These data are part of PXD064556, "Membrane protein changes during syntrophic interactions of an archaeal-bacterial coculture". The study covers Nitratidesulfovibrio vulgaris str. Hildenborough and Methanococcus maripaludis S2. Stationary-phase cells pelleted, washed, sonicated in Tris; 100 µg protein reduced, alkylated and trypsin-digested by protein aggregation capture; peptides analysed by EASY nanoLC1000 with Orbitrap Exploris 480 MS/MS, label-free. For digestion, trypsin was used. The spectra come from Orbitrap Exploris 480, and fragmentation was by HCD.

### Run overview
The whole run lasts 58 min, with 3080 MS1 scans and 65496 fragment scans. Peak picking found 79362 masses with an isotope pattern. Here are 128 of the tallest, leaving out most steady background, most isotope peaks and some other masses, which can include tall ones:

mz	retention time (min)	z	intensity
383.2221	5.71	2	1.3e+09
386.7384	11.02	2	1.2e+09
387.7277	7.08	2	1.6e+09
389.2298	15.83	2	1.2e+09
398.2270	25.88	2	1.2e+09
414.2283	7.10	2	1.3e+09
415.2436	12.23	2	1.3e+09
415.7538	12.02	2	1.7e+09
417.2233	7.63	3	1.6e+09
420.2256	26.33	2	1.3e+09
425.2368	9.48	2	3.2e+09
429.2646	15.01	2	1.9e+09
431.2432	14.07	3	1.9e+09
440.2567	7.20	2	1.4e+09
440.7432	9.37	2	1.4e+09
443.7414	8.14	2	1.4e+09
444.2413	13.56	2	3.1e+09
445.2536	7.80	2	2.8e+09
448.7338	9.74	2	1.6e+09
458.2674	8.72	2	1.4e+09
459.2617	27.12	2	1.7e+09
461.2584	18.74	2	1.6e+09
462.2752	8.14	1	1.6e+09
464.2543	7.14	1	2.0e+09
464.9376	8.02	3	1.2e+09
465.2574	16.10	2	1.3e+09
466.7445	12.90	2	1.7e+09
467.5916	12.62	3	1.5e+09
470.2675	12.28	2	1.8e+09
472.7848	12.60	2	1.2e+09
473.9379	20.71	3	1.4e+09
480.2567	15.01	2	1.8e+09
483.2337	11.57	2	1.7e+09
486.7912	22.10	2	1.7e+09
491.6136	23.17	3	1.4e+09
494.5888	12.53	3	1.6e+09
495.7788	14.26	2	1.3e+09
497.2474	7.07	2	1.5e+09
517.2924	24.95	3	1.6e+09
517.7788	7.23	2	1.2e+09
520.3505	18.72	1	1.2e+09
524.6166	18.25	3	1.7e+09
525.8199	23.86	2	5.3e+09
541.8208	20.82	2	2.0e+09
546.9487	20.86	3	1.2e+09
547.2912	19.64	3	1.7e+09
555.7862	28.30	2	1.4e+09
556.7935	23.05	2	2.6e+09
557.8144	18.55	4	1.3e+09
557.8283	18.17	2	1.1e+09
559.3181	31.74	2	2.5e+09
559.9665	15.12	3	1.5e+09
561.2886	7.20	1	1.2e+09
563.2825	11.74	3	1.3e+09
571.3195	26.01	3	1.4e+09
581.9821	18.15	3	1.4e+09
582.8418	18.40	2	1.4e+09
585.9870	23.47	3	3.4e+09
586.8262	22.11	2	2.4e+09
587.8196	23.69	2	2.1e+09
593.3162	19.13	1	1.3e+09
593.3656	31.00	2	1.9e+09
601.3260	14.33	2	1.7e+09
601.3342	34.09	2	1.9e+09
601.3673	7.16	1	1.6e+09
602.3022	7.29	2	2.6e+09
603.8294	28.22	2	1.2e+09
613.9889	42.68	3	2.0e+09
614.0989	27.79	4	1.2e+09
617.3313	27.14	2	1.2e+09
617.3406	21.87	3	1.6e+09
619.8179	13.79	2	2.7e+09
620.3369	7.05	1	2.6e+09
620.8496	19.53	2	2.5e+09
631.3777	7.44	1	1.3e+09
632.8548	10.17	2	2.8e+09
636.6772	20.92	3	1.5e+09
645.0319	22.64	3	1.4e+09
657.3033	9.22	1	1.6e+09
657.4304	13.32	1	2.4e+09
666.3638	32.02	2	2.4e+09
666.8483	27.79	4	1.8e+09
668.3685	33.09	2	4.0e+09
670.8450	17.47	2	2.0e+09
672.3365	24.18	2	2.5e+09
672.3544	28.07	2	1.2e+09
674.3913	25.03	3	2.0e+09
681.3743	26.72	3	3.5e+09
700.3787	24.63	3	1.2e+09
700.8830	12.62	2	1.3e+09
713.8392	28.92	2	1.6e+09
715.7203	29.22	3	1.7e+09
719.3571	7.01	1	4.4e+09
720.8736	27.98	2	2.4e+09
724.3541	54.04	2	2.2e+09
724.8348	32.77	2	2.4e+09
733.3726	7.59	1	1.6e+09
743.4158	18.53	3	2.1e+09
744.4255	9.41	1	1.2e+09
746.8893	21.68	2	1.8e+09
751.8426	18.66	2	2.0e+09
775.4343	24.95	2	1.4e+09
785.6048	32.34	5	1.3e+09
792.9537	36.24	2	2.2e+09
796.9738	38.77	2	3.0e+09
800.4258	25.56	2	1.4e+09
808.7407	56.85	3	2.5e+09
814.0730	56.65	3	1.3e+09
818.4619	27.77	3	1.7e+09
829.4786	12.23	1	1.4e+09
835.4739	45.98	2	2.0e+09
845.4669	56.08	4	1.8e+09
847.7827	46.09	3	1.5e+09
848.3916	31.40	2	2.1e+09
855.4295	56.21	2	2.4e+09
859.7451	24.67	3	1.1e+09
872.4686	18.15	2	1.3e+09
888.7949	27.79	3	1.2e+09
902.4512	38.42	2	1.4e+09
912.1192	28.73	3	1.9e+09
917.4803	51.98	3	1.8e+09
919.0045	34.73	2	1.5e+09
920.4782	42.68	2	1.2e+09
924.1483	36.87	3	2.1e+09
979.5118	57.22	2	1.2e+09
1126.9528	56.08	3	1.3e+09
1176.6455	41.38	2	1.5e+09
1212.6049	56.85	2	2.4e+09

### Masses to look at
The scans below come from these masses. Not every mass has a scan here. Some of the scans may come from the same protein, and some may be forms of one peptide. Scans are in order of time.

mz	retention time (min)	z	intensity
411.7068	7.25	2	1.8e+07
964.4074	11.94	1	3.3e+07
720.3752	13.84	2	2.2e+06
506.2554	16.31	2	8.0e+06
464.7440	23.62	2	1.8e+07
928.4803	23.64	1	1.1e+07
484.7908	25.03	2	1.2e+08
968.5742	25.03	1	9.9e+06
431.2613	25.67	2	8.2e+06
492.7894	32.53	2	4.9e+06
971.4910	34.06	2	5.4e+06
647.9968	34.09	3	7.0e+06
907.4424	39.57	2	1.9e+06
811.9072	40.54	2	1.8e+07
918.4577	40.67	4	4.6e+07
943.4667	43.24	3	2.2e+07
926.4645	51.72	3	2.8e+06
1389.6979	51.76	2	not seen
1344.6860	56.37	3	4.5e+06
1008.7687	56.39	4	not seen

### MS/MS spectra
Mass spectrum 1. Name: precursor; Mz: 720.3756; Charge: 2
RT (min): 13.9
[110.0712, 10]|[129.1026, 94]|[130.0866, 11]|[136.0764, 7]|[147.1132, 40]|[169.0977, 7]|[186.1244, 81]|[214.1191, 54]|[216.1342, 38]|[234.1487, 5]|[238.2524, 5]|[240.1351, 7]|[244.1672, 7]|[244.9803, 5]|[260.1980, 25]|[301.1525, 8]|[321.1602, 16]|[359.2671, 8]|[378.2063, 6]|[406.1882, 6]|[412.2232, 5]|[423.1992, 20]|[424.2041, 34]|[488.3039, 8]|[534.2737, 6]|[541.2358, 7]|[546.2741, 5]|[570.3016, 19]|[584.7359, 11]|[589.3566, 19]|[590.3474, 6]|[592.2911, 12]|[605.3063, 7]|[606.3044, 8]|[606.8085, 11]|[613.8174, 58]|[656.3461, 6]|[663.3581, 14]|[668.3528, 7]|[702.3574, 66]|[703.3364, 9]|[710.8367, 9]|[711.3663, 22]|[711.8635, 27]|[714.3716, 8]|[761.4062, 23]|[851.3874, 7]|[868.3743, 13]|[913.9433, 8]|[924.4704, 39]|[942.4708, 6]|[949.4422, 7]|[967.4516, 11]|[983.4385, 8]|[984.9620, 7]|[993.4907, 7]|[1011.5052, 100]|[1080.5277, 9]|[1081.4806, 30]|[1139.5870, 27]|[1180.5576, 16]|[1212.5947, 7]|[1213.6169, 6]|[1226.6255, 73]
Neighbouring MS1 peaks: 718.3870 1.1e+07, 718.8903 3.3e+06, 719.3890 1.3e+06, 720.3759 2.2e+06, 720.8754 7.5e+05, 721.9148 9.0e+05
Identified fragments: 147.11 y1, 260.20 y2, 359.27 y3, 488.30 y4, 589.36 y5, 761.41 y7, 924.47 y8, 1011.51 y9, 1139.59 y10, 570.30 y10(2+), 1226.63 y11, 613.82 y11(2+), 663.36 y12(2+), 214.12 b2, 301.15 b3, 851.39 b8, 1081.48 b10, 541.24 b10(2+), 1180.56 b11, 129.10 y1-18, 130.09 y1-17, 993.49 y9-18, 605.31 y11-17(2+), 412.22 b4-17, 186.12 a2, 711.37 precursor-18(2+), 711.86 precursor-17(2+), 216.13 int SK, 136.08 imm Y
Suggested sequence: NVSKSYGDTEVLK
Probability: 0.99
From: Methyl coenzyme M reductase, component A2 (atwA, Q6LZK7)

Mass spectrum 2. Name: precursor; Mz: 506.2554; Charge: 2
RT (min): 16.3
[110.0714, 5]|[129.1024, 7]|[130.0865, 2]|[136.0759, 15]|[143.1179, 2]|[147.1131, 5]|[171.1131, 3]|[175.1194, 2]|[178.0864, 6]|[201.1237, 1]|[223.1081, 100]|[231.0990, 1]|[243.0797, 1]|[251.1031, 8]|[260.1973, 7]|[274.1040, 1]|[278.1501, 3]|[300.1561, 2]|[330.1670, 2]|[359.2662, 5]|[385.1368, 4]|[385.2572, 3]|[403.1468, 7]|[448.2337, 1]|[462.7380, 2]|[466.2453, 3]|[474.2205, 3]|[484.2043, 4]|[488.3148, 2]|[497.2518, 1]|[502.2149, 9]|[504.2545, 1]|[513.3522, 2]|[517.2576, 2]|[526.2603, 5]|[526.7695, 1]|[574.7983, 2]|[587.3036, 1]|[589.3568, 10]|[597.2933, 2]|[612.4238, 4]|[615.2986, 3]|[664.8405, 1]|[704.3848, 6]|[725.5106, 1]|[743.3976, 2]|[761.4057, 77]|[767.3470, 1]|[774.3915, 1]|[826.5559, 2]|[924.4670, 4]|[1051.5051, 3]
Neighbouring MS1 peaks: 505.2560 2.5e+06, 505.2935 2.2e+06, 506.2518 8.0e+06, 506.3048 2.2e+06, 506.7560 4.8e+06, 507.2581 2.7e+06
Relative to scan 1, the neutral mass is about 428.24 Da lighter. Shared peaks include that scan's y1, y2, y3, y5, y7 and y8.
Identified fragments: 147.11 y1, 260.20 y2, 359.27 y3, 589.36 y5, 704.38 y6, 761.41 y7, 924.47 y8, 462.74 y8(2+), 251.10 b2, 129.10 y1-18, 130.09 y1-17, 743.40 y7-18, 223.11 a2, 497.25 precursor-18(2+), 231.10 int TE, 274.10 int GDT, 330.17 int TEV, 403.15 int GDTE, 136.08 imm Y
Suggested sequence: SYGDTEVLK
Probability: 0.99
From: Methyl coenzyme M reductase, component A2 (atwA, Q6LZK7)

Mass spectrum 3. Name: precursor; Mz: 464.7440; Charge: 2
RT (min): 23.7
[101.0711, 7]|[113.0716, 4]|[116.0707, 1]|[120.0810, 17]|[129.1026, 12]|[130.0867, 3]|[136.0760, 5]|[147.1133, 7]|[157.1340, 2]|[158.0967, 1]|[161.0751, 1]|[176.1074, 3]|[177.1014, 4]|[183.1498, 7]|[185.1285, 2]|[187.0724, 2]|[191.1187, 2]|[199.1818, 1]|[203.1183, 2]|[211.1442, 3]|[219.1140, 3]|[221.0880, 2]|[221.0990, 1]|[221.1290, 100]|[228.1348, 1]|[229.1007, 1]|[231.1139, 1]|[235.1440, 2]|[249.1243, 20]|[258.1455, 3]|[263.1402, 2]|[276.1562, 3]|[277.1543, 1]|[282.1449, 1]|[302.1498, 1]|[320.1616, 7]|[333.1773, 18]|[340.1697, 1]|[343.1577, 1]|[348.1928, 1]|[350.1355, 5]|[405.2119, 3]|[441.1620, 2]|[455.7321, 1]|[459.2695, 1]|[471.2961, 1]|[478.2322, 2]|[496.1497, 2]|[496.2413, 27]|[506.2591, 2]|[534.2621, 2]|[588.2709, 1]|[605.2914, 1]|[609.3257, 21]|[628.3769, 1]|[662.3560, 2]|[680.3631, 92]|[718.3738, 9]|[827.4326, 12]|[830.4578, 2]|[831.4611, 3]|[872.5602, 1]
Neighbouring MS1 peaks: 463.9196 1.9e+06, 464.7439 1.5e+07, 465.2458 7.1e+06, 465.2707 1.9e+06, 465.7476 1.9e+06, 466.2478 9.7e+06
Identified fragments: 147.11 y1, 276.16 y2, 333.18 y3, 496.24 y4, 609.33 y5, 680.36 y6, 827.43 y7, 249.12 b2, 320.16 b3, 129.10 y1-18, 130.09 y1-17, 258.15 y2-18, 478.23 y4-18, 662.36 y6-18, 405.21 y7-18(2+), 231.11 b2-18, 302.15 b3-18, 221.13 a2, 157.13 int AL-28, 185.13 int AL, 187.07 int GE, 191.12 int FA-28, 219.11 int FA, 277.15 int LY, 348.19 int ALY, 350.14 int YGE, 120.08 imm F, 136.08 imm Y
Suggested sequence: TFALYGEK
Probability: 0.99
From: Methyl coenzyme M reductase, component A2 (atwA, Q6LZK7)

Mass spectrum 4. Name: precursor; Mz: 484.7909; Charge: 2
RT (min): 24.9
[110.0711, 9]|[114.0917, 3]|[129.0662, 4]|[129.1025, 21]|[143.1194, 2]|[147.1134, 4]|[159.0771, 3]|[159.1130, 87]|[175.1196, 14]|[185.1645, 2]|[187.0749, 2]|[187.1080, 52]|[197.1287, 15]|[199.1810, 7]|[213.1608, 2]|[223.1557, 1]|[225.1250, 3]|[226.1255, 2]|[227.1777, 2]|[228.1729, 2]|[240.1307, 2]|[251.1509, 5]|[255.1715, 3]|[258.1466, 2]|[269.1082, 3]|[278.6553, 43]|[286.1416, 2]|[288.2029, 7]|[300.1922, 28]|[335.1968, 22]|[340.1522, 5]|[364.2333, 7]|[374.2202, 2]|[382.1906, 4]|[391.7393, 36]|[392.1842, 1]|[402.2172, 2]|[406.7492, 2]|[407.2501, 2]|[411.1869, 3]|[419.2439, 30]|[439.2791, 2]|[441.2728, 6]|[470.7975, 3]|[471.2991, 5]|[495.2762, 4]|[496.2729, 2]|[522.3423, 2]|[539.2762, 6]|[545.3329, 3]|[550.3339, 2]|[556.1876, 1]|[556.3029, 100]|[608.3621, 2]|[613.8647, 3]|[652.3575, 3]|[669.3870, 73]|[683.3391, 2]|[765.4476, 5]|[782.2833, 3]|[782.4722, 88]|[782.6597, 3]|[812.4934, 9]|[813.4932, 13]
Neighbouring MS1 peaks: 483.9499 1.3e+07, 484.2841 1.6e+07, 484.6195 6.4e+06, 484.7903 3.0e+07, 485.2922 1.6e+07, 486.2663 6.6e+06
Identified fragments: 175.12 y1, 288.20 y2, 419.24 y3, 556.30 y4, 278.66 y4(2+), 669.39 y5, 335.20 y5(2+), 782.47 y6, 391.74 y6(2+), 441.27 y7(2+), 187.11 b2, 300.19 b3, 550.33 b5, 402.22 y3-17, 539.28 y4-17, 652.36 y5-17, 765.45 y6-17, 159.11 a2, 522.34 a5, 185.16 int VL-28, 199.18 int LL-28, 213.16 int VL, 223.16 int LH-28, 227.18 int LL, 251.15 int LH, 269.11 int HM, 364.23 int LLH, 382.19 int LHM, 495.28 int LLHM, 110.07 imm H
Suggested sequence: SVLLHMLR
Probability: 0.99
From: Methyl coenzyme M reductase, component A2 (atwA, Q6LZK7)

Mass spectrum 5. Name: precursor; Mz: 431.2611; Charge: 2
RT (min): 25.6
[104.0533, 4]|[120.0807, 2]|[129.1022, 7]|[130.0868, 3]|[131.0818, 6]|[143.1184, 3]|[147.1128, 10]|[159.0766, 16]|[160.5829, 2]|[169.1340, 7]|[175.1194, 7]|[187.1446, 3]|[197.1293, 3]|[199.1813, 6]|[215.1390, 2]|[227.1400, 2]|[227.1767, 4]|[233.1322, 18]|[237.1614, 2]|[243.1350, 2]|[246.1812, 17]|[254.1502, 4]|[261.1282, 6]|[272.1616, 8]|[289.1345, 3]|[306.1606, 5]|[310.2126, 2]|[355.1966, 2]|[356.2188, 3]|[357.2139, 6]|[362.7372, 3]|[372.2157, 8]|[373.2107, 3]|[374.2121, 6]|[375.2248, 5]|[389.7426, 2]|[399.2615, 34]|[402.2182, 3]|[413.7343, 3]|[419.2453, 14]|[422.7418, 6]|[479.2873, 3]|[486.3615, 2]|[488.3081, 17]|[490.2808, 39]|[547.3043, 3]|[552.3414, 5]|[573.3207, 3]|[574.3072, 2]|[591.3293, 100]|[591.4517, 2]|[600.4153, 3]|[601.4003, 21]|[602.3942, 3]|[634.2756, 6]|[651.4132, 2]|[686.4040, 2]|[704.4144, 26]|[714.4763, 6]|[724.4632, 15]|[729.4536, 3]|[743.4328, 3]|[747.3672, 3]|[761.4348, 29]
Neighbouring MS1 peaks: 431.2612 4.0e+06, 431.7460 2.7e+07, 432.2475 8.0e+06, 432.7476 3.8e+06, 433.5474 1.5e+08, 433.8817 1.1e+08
Identified fragments: 147.11 y1, 246.18 y2, 375.22 y3, 488.31 y4, 714.48 y6, 261.13 b2, 374.21 b3, 129.10 y1-18, 130.09 y1-17, 357.21 y3-18, 197.13 b2-64, 310.21 b3-64, 552.34 b5-64, 651.41 b6-64, 233.13 a2, 399.26 precursor-64(2+), 422.74 precursor-17(2+), 356.22 int LLE, 104.05 imm M
Suggested sequence: M(ox)LLLEVK
Probability: 0.99
From: Methyl coenzyme M reductase, component A2 (atwA, Q6LZK7)
Another precursor seems to contribute: TGLTALMR (2+, m/z 431.75): 159.08 b2, 175.12 y1, 272.16 b3, 306.16 y2, 373.21 b4, 419.25 y3, 490.28 y4, 591.33 y5, 704.41 y6, 761.43 y7

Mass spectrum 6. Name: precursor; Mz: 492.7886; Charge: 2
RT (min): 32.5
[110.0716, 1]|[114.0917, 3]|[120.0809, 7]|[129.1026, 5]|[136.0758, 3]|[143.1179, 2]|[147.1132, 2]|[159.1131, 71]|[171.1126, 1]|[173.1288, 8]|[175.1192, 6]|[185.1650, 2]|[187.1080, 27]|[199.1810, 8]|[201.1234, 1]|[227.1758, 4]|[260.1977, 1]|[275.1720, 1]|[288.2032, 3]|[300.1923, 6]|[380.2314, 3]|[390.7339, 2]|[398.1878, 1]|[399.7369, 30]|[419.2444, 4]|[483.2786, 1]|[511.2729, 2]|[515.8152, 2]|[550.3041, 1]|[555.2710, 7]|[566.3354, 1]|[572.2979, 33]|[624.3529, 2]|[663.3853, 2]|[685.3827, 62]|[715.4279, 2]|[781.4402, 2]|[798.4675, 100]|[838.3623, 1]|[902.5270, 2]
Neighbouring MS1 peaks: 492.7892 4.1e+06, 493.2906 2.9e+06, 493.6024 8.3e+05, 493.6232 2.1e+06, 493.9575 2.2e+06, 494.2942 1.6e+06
Compared with scan 4, this peptide measures about 16.00 Da heavier. Shared peaks include that scan's b2, b3, y1 and y2. Moved by the same mass, divided by the ion's charge: scan 4's y4 to 572.30, y5 to 685.38, y6 to 798.47, y6(2+) to 399.74.
Identified fragments: 175.12 y1, 288.20 y2, 572.30 y4, 685.38 y5, 798.47 y6, 399.74 y6(2+), 187.11 b2, 300.19 b3, 555.27 y4-17, 781.44 y6-17, 159.11 a2, 199.18 int LL-28, 227.18 int LL, 398.19 int LHM(ox), 511.27 int LLHM(ox), 110.07 imm H
Suggested sequence: SVLLHM(ox)LR
Probability: 0.95
From: Methyl coenzyme M reductase, component A2 (atwA, Q6LZK7)

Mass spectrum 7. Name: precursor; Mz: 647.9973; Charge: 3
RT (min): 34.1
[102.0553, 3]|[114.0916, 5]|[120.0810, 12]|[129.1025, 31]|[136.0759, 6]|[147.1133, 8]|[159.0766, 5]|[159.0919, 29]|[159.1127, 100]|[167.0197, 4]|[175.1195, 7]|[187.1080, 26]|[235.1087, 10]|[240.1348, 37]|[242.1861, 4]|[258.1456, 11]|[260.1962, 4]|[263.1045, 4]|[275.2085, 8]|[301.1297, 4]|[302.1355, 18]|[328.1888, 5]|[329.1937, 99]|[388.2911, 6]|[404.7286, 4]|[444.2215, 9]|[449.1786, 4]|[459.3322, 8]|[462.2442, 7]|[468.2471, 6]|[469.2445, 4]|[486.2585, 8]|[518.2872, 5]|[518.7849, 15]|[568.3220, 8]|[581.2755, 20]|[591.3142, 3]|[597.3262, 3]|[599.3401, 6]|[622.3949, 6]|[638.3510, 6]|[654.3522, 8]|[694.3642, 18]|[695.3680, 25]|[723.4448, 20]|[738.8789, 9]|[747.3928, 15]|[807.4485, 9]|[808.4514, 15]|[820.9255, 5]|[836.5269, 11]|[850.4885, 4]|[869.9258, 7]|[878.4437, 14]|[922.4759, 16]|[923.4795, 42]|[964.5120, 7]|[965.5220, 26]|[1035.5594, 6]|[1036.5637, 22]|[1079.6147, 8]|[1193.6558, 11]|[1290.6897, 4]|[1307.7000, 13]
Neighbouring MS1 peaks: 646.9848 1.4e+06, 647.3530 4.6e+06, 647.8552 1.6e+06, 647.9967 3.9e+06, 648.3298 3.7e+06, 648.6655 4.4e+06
Identified fragments: 147.11 y1, 275.21 y2, 388.29 y3, 459.33 y4, 622.39 y5, 723.44 y6, 836.53 y7, 1079.61 y9, 1193.66 y10, 597.33 y10(2+), 1307.70 y11, 654.35 y11(2+), 747.39 y12(2+), 820.93 y13(2+), 878.44 y14(2+), 187.11 b2, 302.14 b3, 129.10 y1-18, 738.88 y12-17(2+), 869.93 y14-17(2+), 159.11 a2, 235.11 int YA, 242.19 int LK, 263.10 int DF, 301.13 int WN, 102.06 imm E, 120.08 imm F, 136.08 imm Y, 159.09 imm W
Suggested sequence: SVDFWNNNEITYALKK
Probability: 0.99
From: Methyl coenzyme M reductase, component A2 (atwA, Q6LZK7)

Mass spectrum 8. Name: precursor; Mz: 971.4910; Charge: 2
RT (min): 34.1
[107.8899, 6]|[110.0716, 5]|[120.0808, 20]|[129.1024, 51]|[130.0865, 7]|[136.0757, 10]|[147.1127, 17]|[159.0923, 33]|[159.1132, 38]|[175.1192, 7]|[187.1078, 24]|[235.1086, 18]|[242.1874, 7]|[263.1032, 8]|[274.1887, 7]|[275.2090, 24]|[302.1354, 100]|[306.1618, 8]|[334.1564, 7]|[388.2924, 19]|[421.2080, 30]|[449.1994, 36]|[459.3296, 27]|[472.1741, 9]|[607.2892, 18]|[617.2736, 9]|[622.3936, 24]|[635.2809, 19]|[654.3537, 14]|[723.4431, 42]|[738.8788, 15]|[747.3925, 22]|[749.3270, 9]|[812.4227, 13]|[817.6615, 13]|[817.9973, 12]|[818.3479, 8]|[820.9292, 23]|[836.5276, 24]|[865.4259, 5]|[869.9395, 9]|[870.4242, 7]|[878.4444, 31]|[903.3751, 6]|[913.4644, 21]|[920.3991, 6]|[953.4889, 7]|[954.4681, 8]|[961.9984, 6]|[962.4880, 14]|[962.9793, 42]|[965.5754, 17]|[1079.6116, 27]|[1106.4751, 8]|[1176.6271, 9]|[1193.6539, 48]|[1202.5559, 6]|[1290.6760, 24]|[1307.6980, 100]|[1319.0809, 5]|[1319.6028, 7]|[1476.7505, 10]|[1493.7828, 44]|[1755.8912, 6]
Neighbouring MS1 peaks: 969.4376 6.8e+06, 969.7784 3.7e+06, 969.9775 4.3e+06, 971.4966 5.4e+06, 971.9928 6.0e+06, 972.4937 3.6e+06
The same neutral mass as scan 7, in a different charge state and at about the same time. Shared peaks include scan 7's y7, y9, y10, y11, y11(2+), y12(2+), y13(2+) and y14(2+).
Identified fragments: 147.11 y1, 275.21 y2, 388.29 y3, 459.33 y4, 622.39 y5, 723.44 y6, 836.53 y7, 965.58 y8, 1079.61 y9, 1193.65 y10, 1307.70 y11, 654.35 y11(2+), 1493.78 y12, 747.39 y12(2+), 820.93 y13(2+), 1755.89 y14, 878.44 y14(2+), 187.11 b2, 302.14 b3, 449.20 b4, 635.28 b5, 749.33 b6, 129.10 y1-18, 130.09 y1-17, 1176.63 y10-17, 1290.68 y11-17, 1476.75 y12-17, 738.88 y12-17(2+), 812.42 y13-17(2+), 869.94 y14-17(2+), 617.27 b5-18, 159.11 a2, 421.21 a4, 607.29 a5, 962.49 precursor-18(2+), 962.98 precursor-17(2+), 235.11 int YA, 242.19 int LK, 263.10 int DF, 306.16 int FW-28, 334.16 int FW, 120.08 imm F, 136.08 imm Y, 159.09 imm W
Suggested sequence: SVDFWNNNEITYALKK
Probability: 0.99
From: Methyl coenzyme M reductase, component A2 (atwA, Q6LZK7)

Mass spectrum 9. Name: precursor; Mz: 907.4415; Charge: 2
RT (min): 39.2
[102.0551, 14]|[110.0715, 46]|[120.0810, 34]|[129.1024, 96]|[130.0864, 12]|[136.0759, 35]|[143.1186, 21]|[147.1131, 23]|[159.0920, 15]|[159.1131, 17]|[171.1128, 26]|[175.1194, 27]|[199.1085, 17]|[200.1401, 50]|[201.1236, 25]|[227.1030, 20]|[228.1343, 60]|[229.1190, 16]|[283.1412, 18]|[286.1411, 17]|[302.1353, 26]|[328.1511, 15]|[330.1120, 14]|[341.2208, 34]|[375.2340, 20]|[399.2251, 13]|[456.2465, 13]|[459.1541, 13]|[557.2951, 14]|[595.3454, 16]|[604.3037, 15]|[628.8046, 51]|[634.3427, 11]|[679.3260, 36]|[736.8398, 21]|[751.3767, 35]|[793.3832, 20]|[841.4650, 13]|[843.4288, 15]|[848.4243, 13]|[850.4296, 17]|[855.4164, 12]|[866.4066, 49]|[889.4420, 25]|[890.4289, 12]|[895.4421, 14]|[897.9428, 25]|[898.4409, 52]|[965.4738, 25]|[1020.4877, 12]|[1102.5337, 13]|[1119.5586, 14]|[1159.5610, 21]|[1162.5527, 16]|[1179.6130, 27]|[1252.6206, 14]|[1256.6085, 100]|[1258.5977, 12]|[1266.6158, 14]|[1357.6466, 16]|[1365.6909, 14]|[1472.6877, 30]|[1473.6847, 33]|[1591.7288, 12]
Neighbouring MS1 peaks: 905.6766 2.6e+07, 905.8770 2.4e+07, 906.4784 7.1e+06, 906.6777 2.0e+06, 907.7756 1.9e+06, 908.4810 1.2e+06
Compared with scan 8, the neutral mass is about 128.10 Da lighter. Recurring here: that scan's b3 and y1. Moved by the same mass: scan 8's y6 to 595.35 (y5 here), y11 to 1179.61 (y10 here), y12 to 1365.69 (y11 here).
Identified fragments: 147.11 y1, 595.35 y5, 1179.61 y10, 1365.69 y11, 302.14 b3, 129.10 y1-18, 130.09 y1-17, 855.42 y14-17(2+), 159.11 a2, 898.44 precursor-18(2+), 102.06 imm E, 120.08 imm F, 136.08 imm Y, 159.09 imm W
Suggested sequence: SVDFWNNNEITYALK
Probability: 0.90
From: Methyl coenzyme M reductase, component A2 (atwA, Q6LZK7)

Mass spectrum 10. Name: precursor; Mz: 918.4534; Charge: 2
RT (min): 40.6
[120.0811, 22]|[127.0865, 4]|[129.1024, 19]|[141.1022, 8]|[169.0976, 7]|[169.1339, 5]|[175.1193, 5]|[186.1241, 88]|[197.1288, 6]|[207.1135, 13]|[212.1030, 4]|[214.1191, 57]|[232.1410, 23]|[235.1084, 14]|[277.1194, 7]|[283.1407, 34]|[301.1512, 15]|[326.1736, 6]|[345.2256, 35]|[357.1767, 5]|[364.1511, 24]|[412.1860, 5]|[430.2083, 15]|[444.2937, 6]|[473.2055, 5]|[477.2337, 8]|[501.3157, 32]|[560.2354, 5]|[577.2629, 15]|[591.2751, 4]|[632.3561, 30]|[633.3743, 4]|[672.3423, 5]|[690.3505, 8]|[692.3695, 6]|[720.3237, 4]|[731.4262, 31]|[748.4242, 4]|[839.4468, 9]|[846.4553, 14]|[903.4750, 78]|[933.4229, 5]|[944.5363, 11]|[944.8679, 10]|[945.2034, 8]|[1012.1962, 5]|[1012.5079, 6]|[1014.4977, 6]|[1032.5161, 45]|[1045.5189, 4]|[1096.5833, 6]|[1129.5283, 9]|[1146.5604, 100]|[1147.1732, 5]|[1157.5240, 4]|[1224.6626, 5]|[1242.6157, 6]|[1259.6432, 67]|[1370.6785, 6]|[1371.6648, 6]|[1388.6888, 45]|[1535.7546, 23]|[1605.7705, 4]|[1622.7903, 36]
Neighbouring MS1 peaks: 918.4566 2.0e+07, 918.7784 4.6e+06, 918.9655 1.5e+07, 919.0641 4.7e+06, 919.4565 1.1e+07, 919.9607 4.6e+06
Identified fragments: 175.12 y1, 232.14 y2, 345.23 y3, 444.29 y4, 501.32 y5, 632.36 y6, 731.43 y7, 846.46 y8, 903.48 y9, 1032.52 y10, 1146.56 y11, 1259.64 y12, 1388.69 y13, 1535.75 y14, 1622.79 y15, 214.12 b2, 301.15 b3, 577.26 b5, 690.35 b6, 1014.50 y10-18, 1129.53 y11-17, 1242.62 y12-17, 1370.68 y13-18, 1371.66 y13-17, 1605.77 y15-17, 283.14 b3-18, 430.21 b4-18, 560.24 b5-17, 672.34 b6-18, 186.12 a2, 207.11 int SF-28, 235.11 int SF, 277.12 int FE, 357.18 int ELN, 364.15 int SFE, 477.23 int SFEL, 120.08 imm F
Suggested sequence: NVSFELNEGDVMGVLGR
Probability: 0.99
From: Methyl coenzyme M reductase, component A2 (atwA, Q6LZK7)

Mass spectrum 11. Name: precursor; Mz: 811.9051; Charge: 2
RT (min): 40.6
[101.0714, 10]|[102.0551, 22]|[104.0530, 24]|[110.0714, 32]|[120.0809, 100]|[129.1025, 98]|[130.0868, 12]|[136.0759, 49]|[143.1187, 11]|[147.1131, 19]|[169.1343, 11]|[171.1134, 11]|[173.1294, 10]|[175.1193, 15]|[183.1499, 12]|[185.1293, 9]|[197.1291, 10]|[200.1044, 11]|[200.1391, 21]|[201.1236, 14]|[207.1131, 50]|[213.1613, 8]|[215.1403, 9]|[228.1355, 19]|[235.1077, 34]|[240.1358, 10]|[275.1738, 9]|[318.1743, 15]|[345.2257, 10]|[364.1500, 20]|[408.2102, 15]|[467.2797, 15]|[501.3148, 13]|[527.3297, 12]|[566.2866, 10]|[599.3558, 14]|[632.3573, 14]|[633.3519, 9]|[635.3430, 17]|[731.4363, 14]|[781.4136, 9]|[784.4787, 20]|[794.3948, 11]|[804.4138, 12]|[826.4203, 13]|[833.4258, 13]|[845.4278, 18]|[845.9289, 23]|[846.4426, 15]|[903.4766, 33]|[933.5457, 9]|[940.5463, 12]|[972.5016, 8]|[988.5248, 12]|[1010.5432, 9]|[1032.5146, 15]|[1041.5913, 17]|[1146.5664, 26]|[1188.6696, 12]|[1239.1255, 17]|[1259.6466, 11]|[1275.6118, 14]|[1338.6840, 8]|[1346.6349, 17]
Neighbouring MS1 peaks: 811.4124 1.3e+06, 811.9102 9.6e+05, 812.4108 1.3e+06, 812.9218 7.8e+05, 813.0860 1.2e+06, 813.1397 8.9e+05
Relative to scan 10, the neutral mass is about 213.10 Da lighter. Shared peaks include scan 10's y5, y6, y7, y8, y9, y10, y11 and y12.
Identified fragments: 175.12 y1, 345.23 y3, 501.31 y5, 632.36 y6, 731.44 y7, 846.44 y8, 903.48 y9, 1032.51 y10, 1146.57 y11, 1259.65 y12, 235.11 b2, 364.15 b3, 207.11 a2, 102.06 imm E, 104.05 imm M, 120.08 imm F
Suggested sequence: SFELNEGDVMGVLGR
Probability: 0.90
From: Methyl coenzyme M reductase, component A2 (atwA, Q6LZK7)

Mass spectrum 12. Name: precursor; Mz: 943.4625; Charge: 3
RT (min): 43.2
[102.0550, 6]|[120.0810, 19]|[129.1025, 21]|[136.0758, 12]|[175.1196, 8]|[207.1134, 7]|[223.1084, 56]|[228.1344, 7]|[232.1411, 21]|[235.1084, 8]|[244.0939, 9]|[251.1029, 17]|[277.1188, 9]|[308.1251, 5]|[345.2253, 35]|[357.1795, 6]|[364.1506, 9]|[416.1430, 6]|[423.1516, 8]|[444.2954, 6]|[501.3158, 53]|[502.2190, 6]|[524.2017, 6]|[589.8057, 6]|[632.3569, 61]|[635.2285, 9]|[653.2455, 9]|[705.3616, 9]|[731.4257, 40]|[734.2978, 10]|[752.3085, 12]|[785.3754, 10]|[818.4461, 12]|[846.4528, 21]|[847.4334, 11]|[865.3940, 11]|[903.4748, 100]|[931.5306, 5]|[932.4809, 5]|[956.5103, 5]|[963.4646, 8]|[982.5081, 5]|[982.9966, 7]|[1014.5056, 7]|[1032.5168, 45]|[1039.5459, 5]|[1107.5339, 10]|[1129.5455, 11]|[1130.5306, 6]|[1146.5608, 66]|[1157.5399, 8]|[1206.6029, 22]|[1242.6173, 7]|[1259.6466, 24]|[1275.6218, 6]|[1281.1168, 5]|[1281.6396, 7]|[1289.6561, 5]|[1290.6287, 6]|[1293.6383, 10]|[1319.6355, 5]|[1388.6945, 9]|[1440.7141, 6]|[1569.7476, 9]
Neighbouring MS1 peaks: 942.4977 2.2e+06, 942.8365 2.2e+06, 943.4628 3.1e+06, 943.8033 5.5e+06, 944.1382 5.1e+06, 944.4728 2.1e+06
Against scan 10, the neutral mass is about 992.47 Da heavier. Recurring here: scan 10's y6, y7, y8, y9, y10, y11, y12 and y13. Shifted by that mass: scan 10's b2 to 1206.60 (b11 here), b3 to 1293.64 (b12 here), b5 to 1569.75 (b14 here).
Identified fragments: 175.12 y1, 232.14 y2, 345.23 y3, 444.30 y4, 501.32 y5, 632.36 y6, 731.43 y7, 846.45 y8, 903.47 y9, 1032.52 y10, 1146.56 y11, 1259.65 y12, 1388.69 y13, 982.51 y18(2+), 1289.66 y24(2+), 251.10 b2, 308.13 b3, 423.15 b4, 524.20 b5, 653.25 b6, 752.31 b7, 865.39 b8, 1107.53 b10, 1206.60 b11, 1293.64 b12, 1440.71 b13, 1569.75 b14, 785.38 b14(2+), 963.46 b17(2+), 1014.51 y10-18, 1242.62 y12-17, 635.23 b6-18, 734.30 b7-18, 1275.62 b12-18, 223.11 a2, 207.11 int SF-28, 228.13 int LN, 235.11 int SF, 244.09 int NE, 277.12 int FE, 357.18 int ELN, 364.15 int SFE, 416.14 int NEGD, 102.06 imm E, 120.08 imm F, 136.08 imm Y
Suggested sequence: SYGDTEVLKNVSFELNEGDVMGVLGR
Probability: 0.99
From: Methyl coenzyme M reductase, component A2 (atwA, Q6LZK7)

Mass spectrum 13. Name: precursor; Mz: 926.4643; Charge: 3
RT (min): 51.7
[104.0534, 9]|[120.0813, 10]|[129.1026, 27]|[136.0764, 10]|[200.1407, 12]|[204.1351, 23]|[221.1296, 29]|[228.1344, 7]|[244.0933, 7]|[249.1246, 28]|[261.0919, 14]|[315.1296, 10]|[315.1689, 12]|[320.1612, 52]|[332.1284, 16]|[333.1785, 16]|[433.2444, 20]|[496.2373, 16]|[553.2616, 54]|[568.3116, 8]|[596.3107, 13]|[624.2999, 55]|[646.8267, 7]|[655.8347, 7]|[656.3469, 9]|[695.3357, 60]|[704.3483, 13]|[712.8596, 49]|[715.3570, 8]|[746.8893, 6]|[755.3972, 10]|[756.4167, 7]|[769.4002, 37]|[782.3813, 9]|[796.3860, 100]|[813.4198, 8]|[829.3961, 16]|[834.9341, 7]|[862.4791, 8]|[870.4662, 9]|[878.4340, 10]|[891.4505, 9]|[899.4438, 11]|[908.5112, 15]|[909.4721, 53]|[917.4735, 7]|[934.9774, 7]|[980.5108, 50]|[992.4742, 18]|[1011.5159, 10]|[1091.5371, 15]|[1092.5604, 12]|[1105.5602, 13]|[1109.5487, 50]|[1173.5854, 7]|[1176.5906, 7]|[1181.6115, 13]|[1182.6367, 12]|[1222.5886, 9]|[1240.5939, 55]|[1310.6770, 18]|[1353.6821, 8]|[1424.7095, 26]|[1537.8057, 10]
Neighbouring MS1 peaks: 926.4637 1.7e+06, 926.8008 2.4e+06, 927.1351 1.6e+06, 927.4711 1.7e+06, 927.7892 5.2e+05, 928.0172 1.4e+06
Identified fragments: 204.14 y2, 333.18 y3, 496.24 y4, 553.26 y5, 624.30 y6, 695.34 y7, 796.39 y8, 909.47 y9, 980.51 y10, 1109.55 y11, 1240.59 y12, 1353.68 y13, 1091.54 y21(2+), 249.12 b2, 320.16 b3, 433.24 b4, 596.31 b5, 782.38 b7, 1011.52 b9, 1181.61 b11, 1310.68 b12, 655.83 b12(2+), 1424.71 b13, 712.86 b13(2+), 1537.81 b14, 769.40 b14(2+), 834.93 b15(2+), 899.44 b16(2+), 129.10 y1-18, 315.17 y3-18, 891.45 y9-18, 1222.59 y12-18, 1092.56 b10-18, 646.83 b12-18(2+), 704.35 b13-17(2+), 221.13 a2, 568.31 a5, 200.14 int NI-28, 228.13 int NI, 244.09 int EN, 261.09 int ME, 315.13 int AEN, 332.13 int MEA, 104.05 imm M, 120.08 imm F, 136.08 imm Y
Suggested sequence: TFALYGEKTVAENIMEALTAAGYEGK
Probability: 0.99
From: Methyl coenzyme M reductase, component A2 (atwA, Q6LZK7)

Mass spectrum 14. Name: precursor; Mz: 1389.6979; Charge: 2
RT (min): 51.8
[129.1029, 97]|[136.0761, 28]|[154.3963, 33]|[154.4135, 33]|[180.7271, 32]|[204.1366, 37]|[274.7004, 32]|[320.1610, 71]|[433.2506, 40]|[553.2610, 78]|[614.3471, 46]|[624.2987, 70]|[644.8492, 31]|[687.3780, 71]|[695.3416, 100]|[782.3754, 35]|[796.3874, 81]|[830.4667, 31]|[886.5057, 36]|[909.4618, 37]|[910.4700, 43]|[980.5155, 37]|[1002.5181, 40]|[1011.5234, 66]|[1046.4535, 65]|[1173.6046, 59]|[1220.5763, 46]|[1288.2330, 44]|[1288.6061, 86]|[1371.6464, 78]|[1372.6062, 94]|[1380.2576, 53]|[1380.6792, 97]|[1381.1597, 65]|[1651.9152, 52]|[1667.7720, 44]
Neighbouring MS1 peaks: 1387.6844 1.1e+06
Identified fragments: 204.14 y2, 553.26 y5, 624.30 y6, 695.34 y7, 796.39 y8, 909.46 y9, 980.52 y10, 1667.77 y16, 320.16 b3, 433.25 b4, 782.38 b7, 910.47 b8, 1011.52 b9, 129.10 y1-18, 1380.68 precursor-17(2+), 136.08 imm Y
Suggested sequence: TFALYGEKTVAENIMEALTAAGYEGK isolated at M+1
Probability: 0.98
From: Methyl coenzyme M reductase, component A2 (atwA, Q6LZK7)

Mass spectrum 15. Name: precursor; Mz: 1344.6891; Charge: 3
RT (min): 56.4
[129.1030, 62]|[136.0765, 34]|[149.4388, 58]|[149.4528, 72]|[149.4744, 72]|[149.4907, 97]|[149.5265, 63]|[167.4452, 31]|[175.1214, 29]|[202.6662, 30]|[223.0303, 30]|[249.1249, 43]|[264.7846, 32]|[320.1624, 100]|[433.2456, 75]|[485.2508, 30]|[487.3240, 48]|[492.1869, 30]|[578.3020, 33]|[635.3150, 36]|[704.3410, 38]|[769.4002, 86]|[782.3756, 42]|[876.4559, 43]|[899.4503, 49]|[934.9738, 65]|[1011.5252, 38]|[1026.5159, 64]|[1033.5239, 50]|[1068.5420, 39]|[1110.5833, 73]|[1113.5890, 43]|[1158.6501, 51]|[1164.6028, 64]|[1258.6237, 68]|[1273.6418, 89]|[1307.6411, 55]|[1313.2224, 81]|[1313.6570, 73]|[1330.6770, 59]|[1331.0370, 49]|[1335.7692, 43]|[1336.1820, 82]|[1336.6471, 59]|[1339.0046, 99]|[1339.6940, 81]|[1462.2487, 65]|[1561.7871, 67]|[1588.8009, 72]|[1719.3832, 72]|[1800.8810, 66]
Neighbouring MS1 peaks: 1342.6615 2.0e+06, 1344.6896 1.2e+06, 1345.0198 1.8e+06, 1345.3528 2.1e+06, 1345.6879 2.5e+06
Relative to scan 13, this peptide measures about 1254.67 Da heavier. Recurring here: scan 13's b2, b3, b4, b7, b9, b14(2+) and b16(2+).
Identified fragments: 487.32 y4, 1158.65 y10, 1561.79 y29(2+), 249.12 b2, 320.16 b3, 433.25 b4, 782.38 b7, 1011.53 b9, 1110.58 b10, 769.40 b14(2+), 899.45 b16(2+), 934.97 b17(2+), 129.10 y1-18, 578.30 b5-18, 635.32 b6-18, 1164.60 b11-17, 704.34 b13-17(2+), 1033.52 b19-17(2+), 1068.54 b20-18(2+), 1307.64 b25-17(2+), 1339.00 precursor-17(3+), 485.25 int WALN, 136.08 imm Y
Suggested sequence: TFALYGEKTVAENIMEALTAAGYEGKDATEWALNLIK
Probability: 0.90
From: Methyl coenzyme M reductase, component A2 (atwA, Q6LZK7)

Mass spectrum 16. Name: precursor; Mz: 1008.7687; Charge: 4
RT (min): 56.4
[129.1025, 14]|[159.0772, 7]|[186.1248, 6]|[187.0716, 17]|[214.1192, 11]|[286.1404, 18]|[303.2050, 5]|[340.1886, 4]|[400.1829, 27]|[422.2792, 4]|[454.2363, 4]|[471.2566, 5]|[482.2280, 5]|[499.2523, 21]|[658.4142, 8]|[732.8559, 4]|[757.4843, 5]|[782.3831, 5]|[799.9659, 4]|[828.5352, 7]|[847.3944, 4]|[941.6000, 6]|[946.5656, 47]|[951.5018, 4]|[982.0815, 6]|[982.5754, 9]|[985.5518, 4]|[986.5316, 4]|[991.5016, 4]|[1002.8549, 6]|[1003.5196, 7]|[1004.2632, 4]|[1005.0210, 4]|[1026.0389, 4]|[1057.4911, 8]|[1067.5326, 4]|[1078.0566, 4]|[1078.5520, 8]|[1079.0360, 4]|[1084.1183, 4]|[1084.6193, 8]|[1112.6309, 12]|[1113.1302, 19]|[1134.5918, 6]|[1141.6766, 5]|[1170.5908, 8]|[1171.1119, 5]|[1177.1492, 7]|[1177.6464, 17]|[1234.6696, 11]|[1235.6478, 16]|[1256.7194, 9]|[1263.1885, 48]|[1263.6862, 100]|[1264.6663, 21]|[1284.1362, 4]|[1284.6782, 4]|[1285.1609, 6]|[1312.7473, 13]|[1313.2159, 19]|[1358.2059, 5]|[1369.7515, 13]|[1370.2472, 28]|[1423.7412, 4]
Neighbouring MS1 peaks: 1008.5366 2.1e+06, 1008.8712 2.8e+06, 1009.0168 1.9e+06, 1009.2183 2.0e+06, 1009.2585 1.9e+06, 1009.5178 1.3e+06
Identified fragments: 1026.04 y19(2+), 782.38 b7, 991.50 b18(2+), 129.10 y1-18, 1004.26 precursor-18(4+)
Suggested sequence: TFALYGEKTVAENIMEALTAAGYEGKDATEWALNLIK
Probability: 0.60
Close rivals: another sequence or form, probability 0.40
From: Methyl coenzyme M reductase, component A2 (atwA, Q6LZK7), if the peptide is right

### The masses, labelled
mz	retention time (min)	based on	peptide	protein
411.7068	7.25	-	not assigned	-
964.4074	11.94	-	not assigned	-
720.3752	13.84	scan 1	NVSKSYGDTEVLK	atwA
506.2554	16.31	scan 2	SYGDTEVLK	atwA
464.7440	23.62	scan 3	TFALYGEK	atwA
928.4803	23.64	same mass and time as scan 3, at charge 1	TFALYGEK	atwA
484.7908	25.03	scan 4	SVLLHMLR	atwA
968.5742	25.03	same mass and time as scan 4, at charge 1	SVLLHMLR	atwA
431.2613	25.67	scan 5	M(ox)LLLEVK	atwA
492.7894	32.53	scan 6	SVLLHM(ox)LR	atwA
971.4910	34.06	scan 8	SVDFWNNNEITYALKK	atwA
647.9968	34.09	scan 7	SVDFWNNNEITYALKK	atwA
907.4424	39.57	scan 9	SVDFWNNNEITYALK	atwA
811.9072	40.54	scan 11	SFELNEGDVMGVLGR	atwA
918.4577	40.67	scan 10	NVSFELNEGDVMGVLGR	atwA
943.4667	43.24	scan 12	SYGDTEVLKNVSFELNEGDVMGVLGR	atwA
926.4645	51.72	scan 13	TFALYGEKTVAENIMEALTAAGYEGK	atwA
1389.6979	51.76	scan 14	TFALYGEKTVAENIMEALTAAGYEGK isolated at M+1	atwA
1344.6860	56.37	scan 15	TFALYGEKTVAENIMEALTAAGYEGKDATEWALNLIK	atwA
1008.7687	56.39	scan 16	TFALYGEKTVAENIMEALTAAGYEGKDATEWALNLIK (uncertain)	atwA, if the peptide is right

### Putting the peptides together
- Scans 1, 2, 3, 4, 5, 6, 7, 8, 9, 10, 11, 12, 13, 14 and 15: 12 peptides of Methyl coenzyme M reductase, component A2 (atwA, Q6LZK7). These scans cover residues 1-37, 43-50, 95-110 and 119-155 of its 531 residues. Scan 16 may belong here too.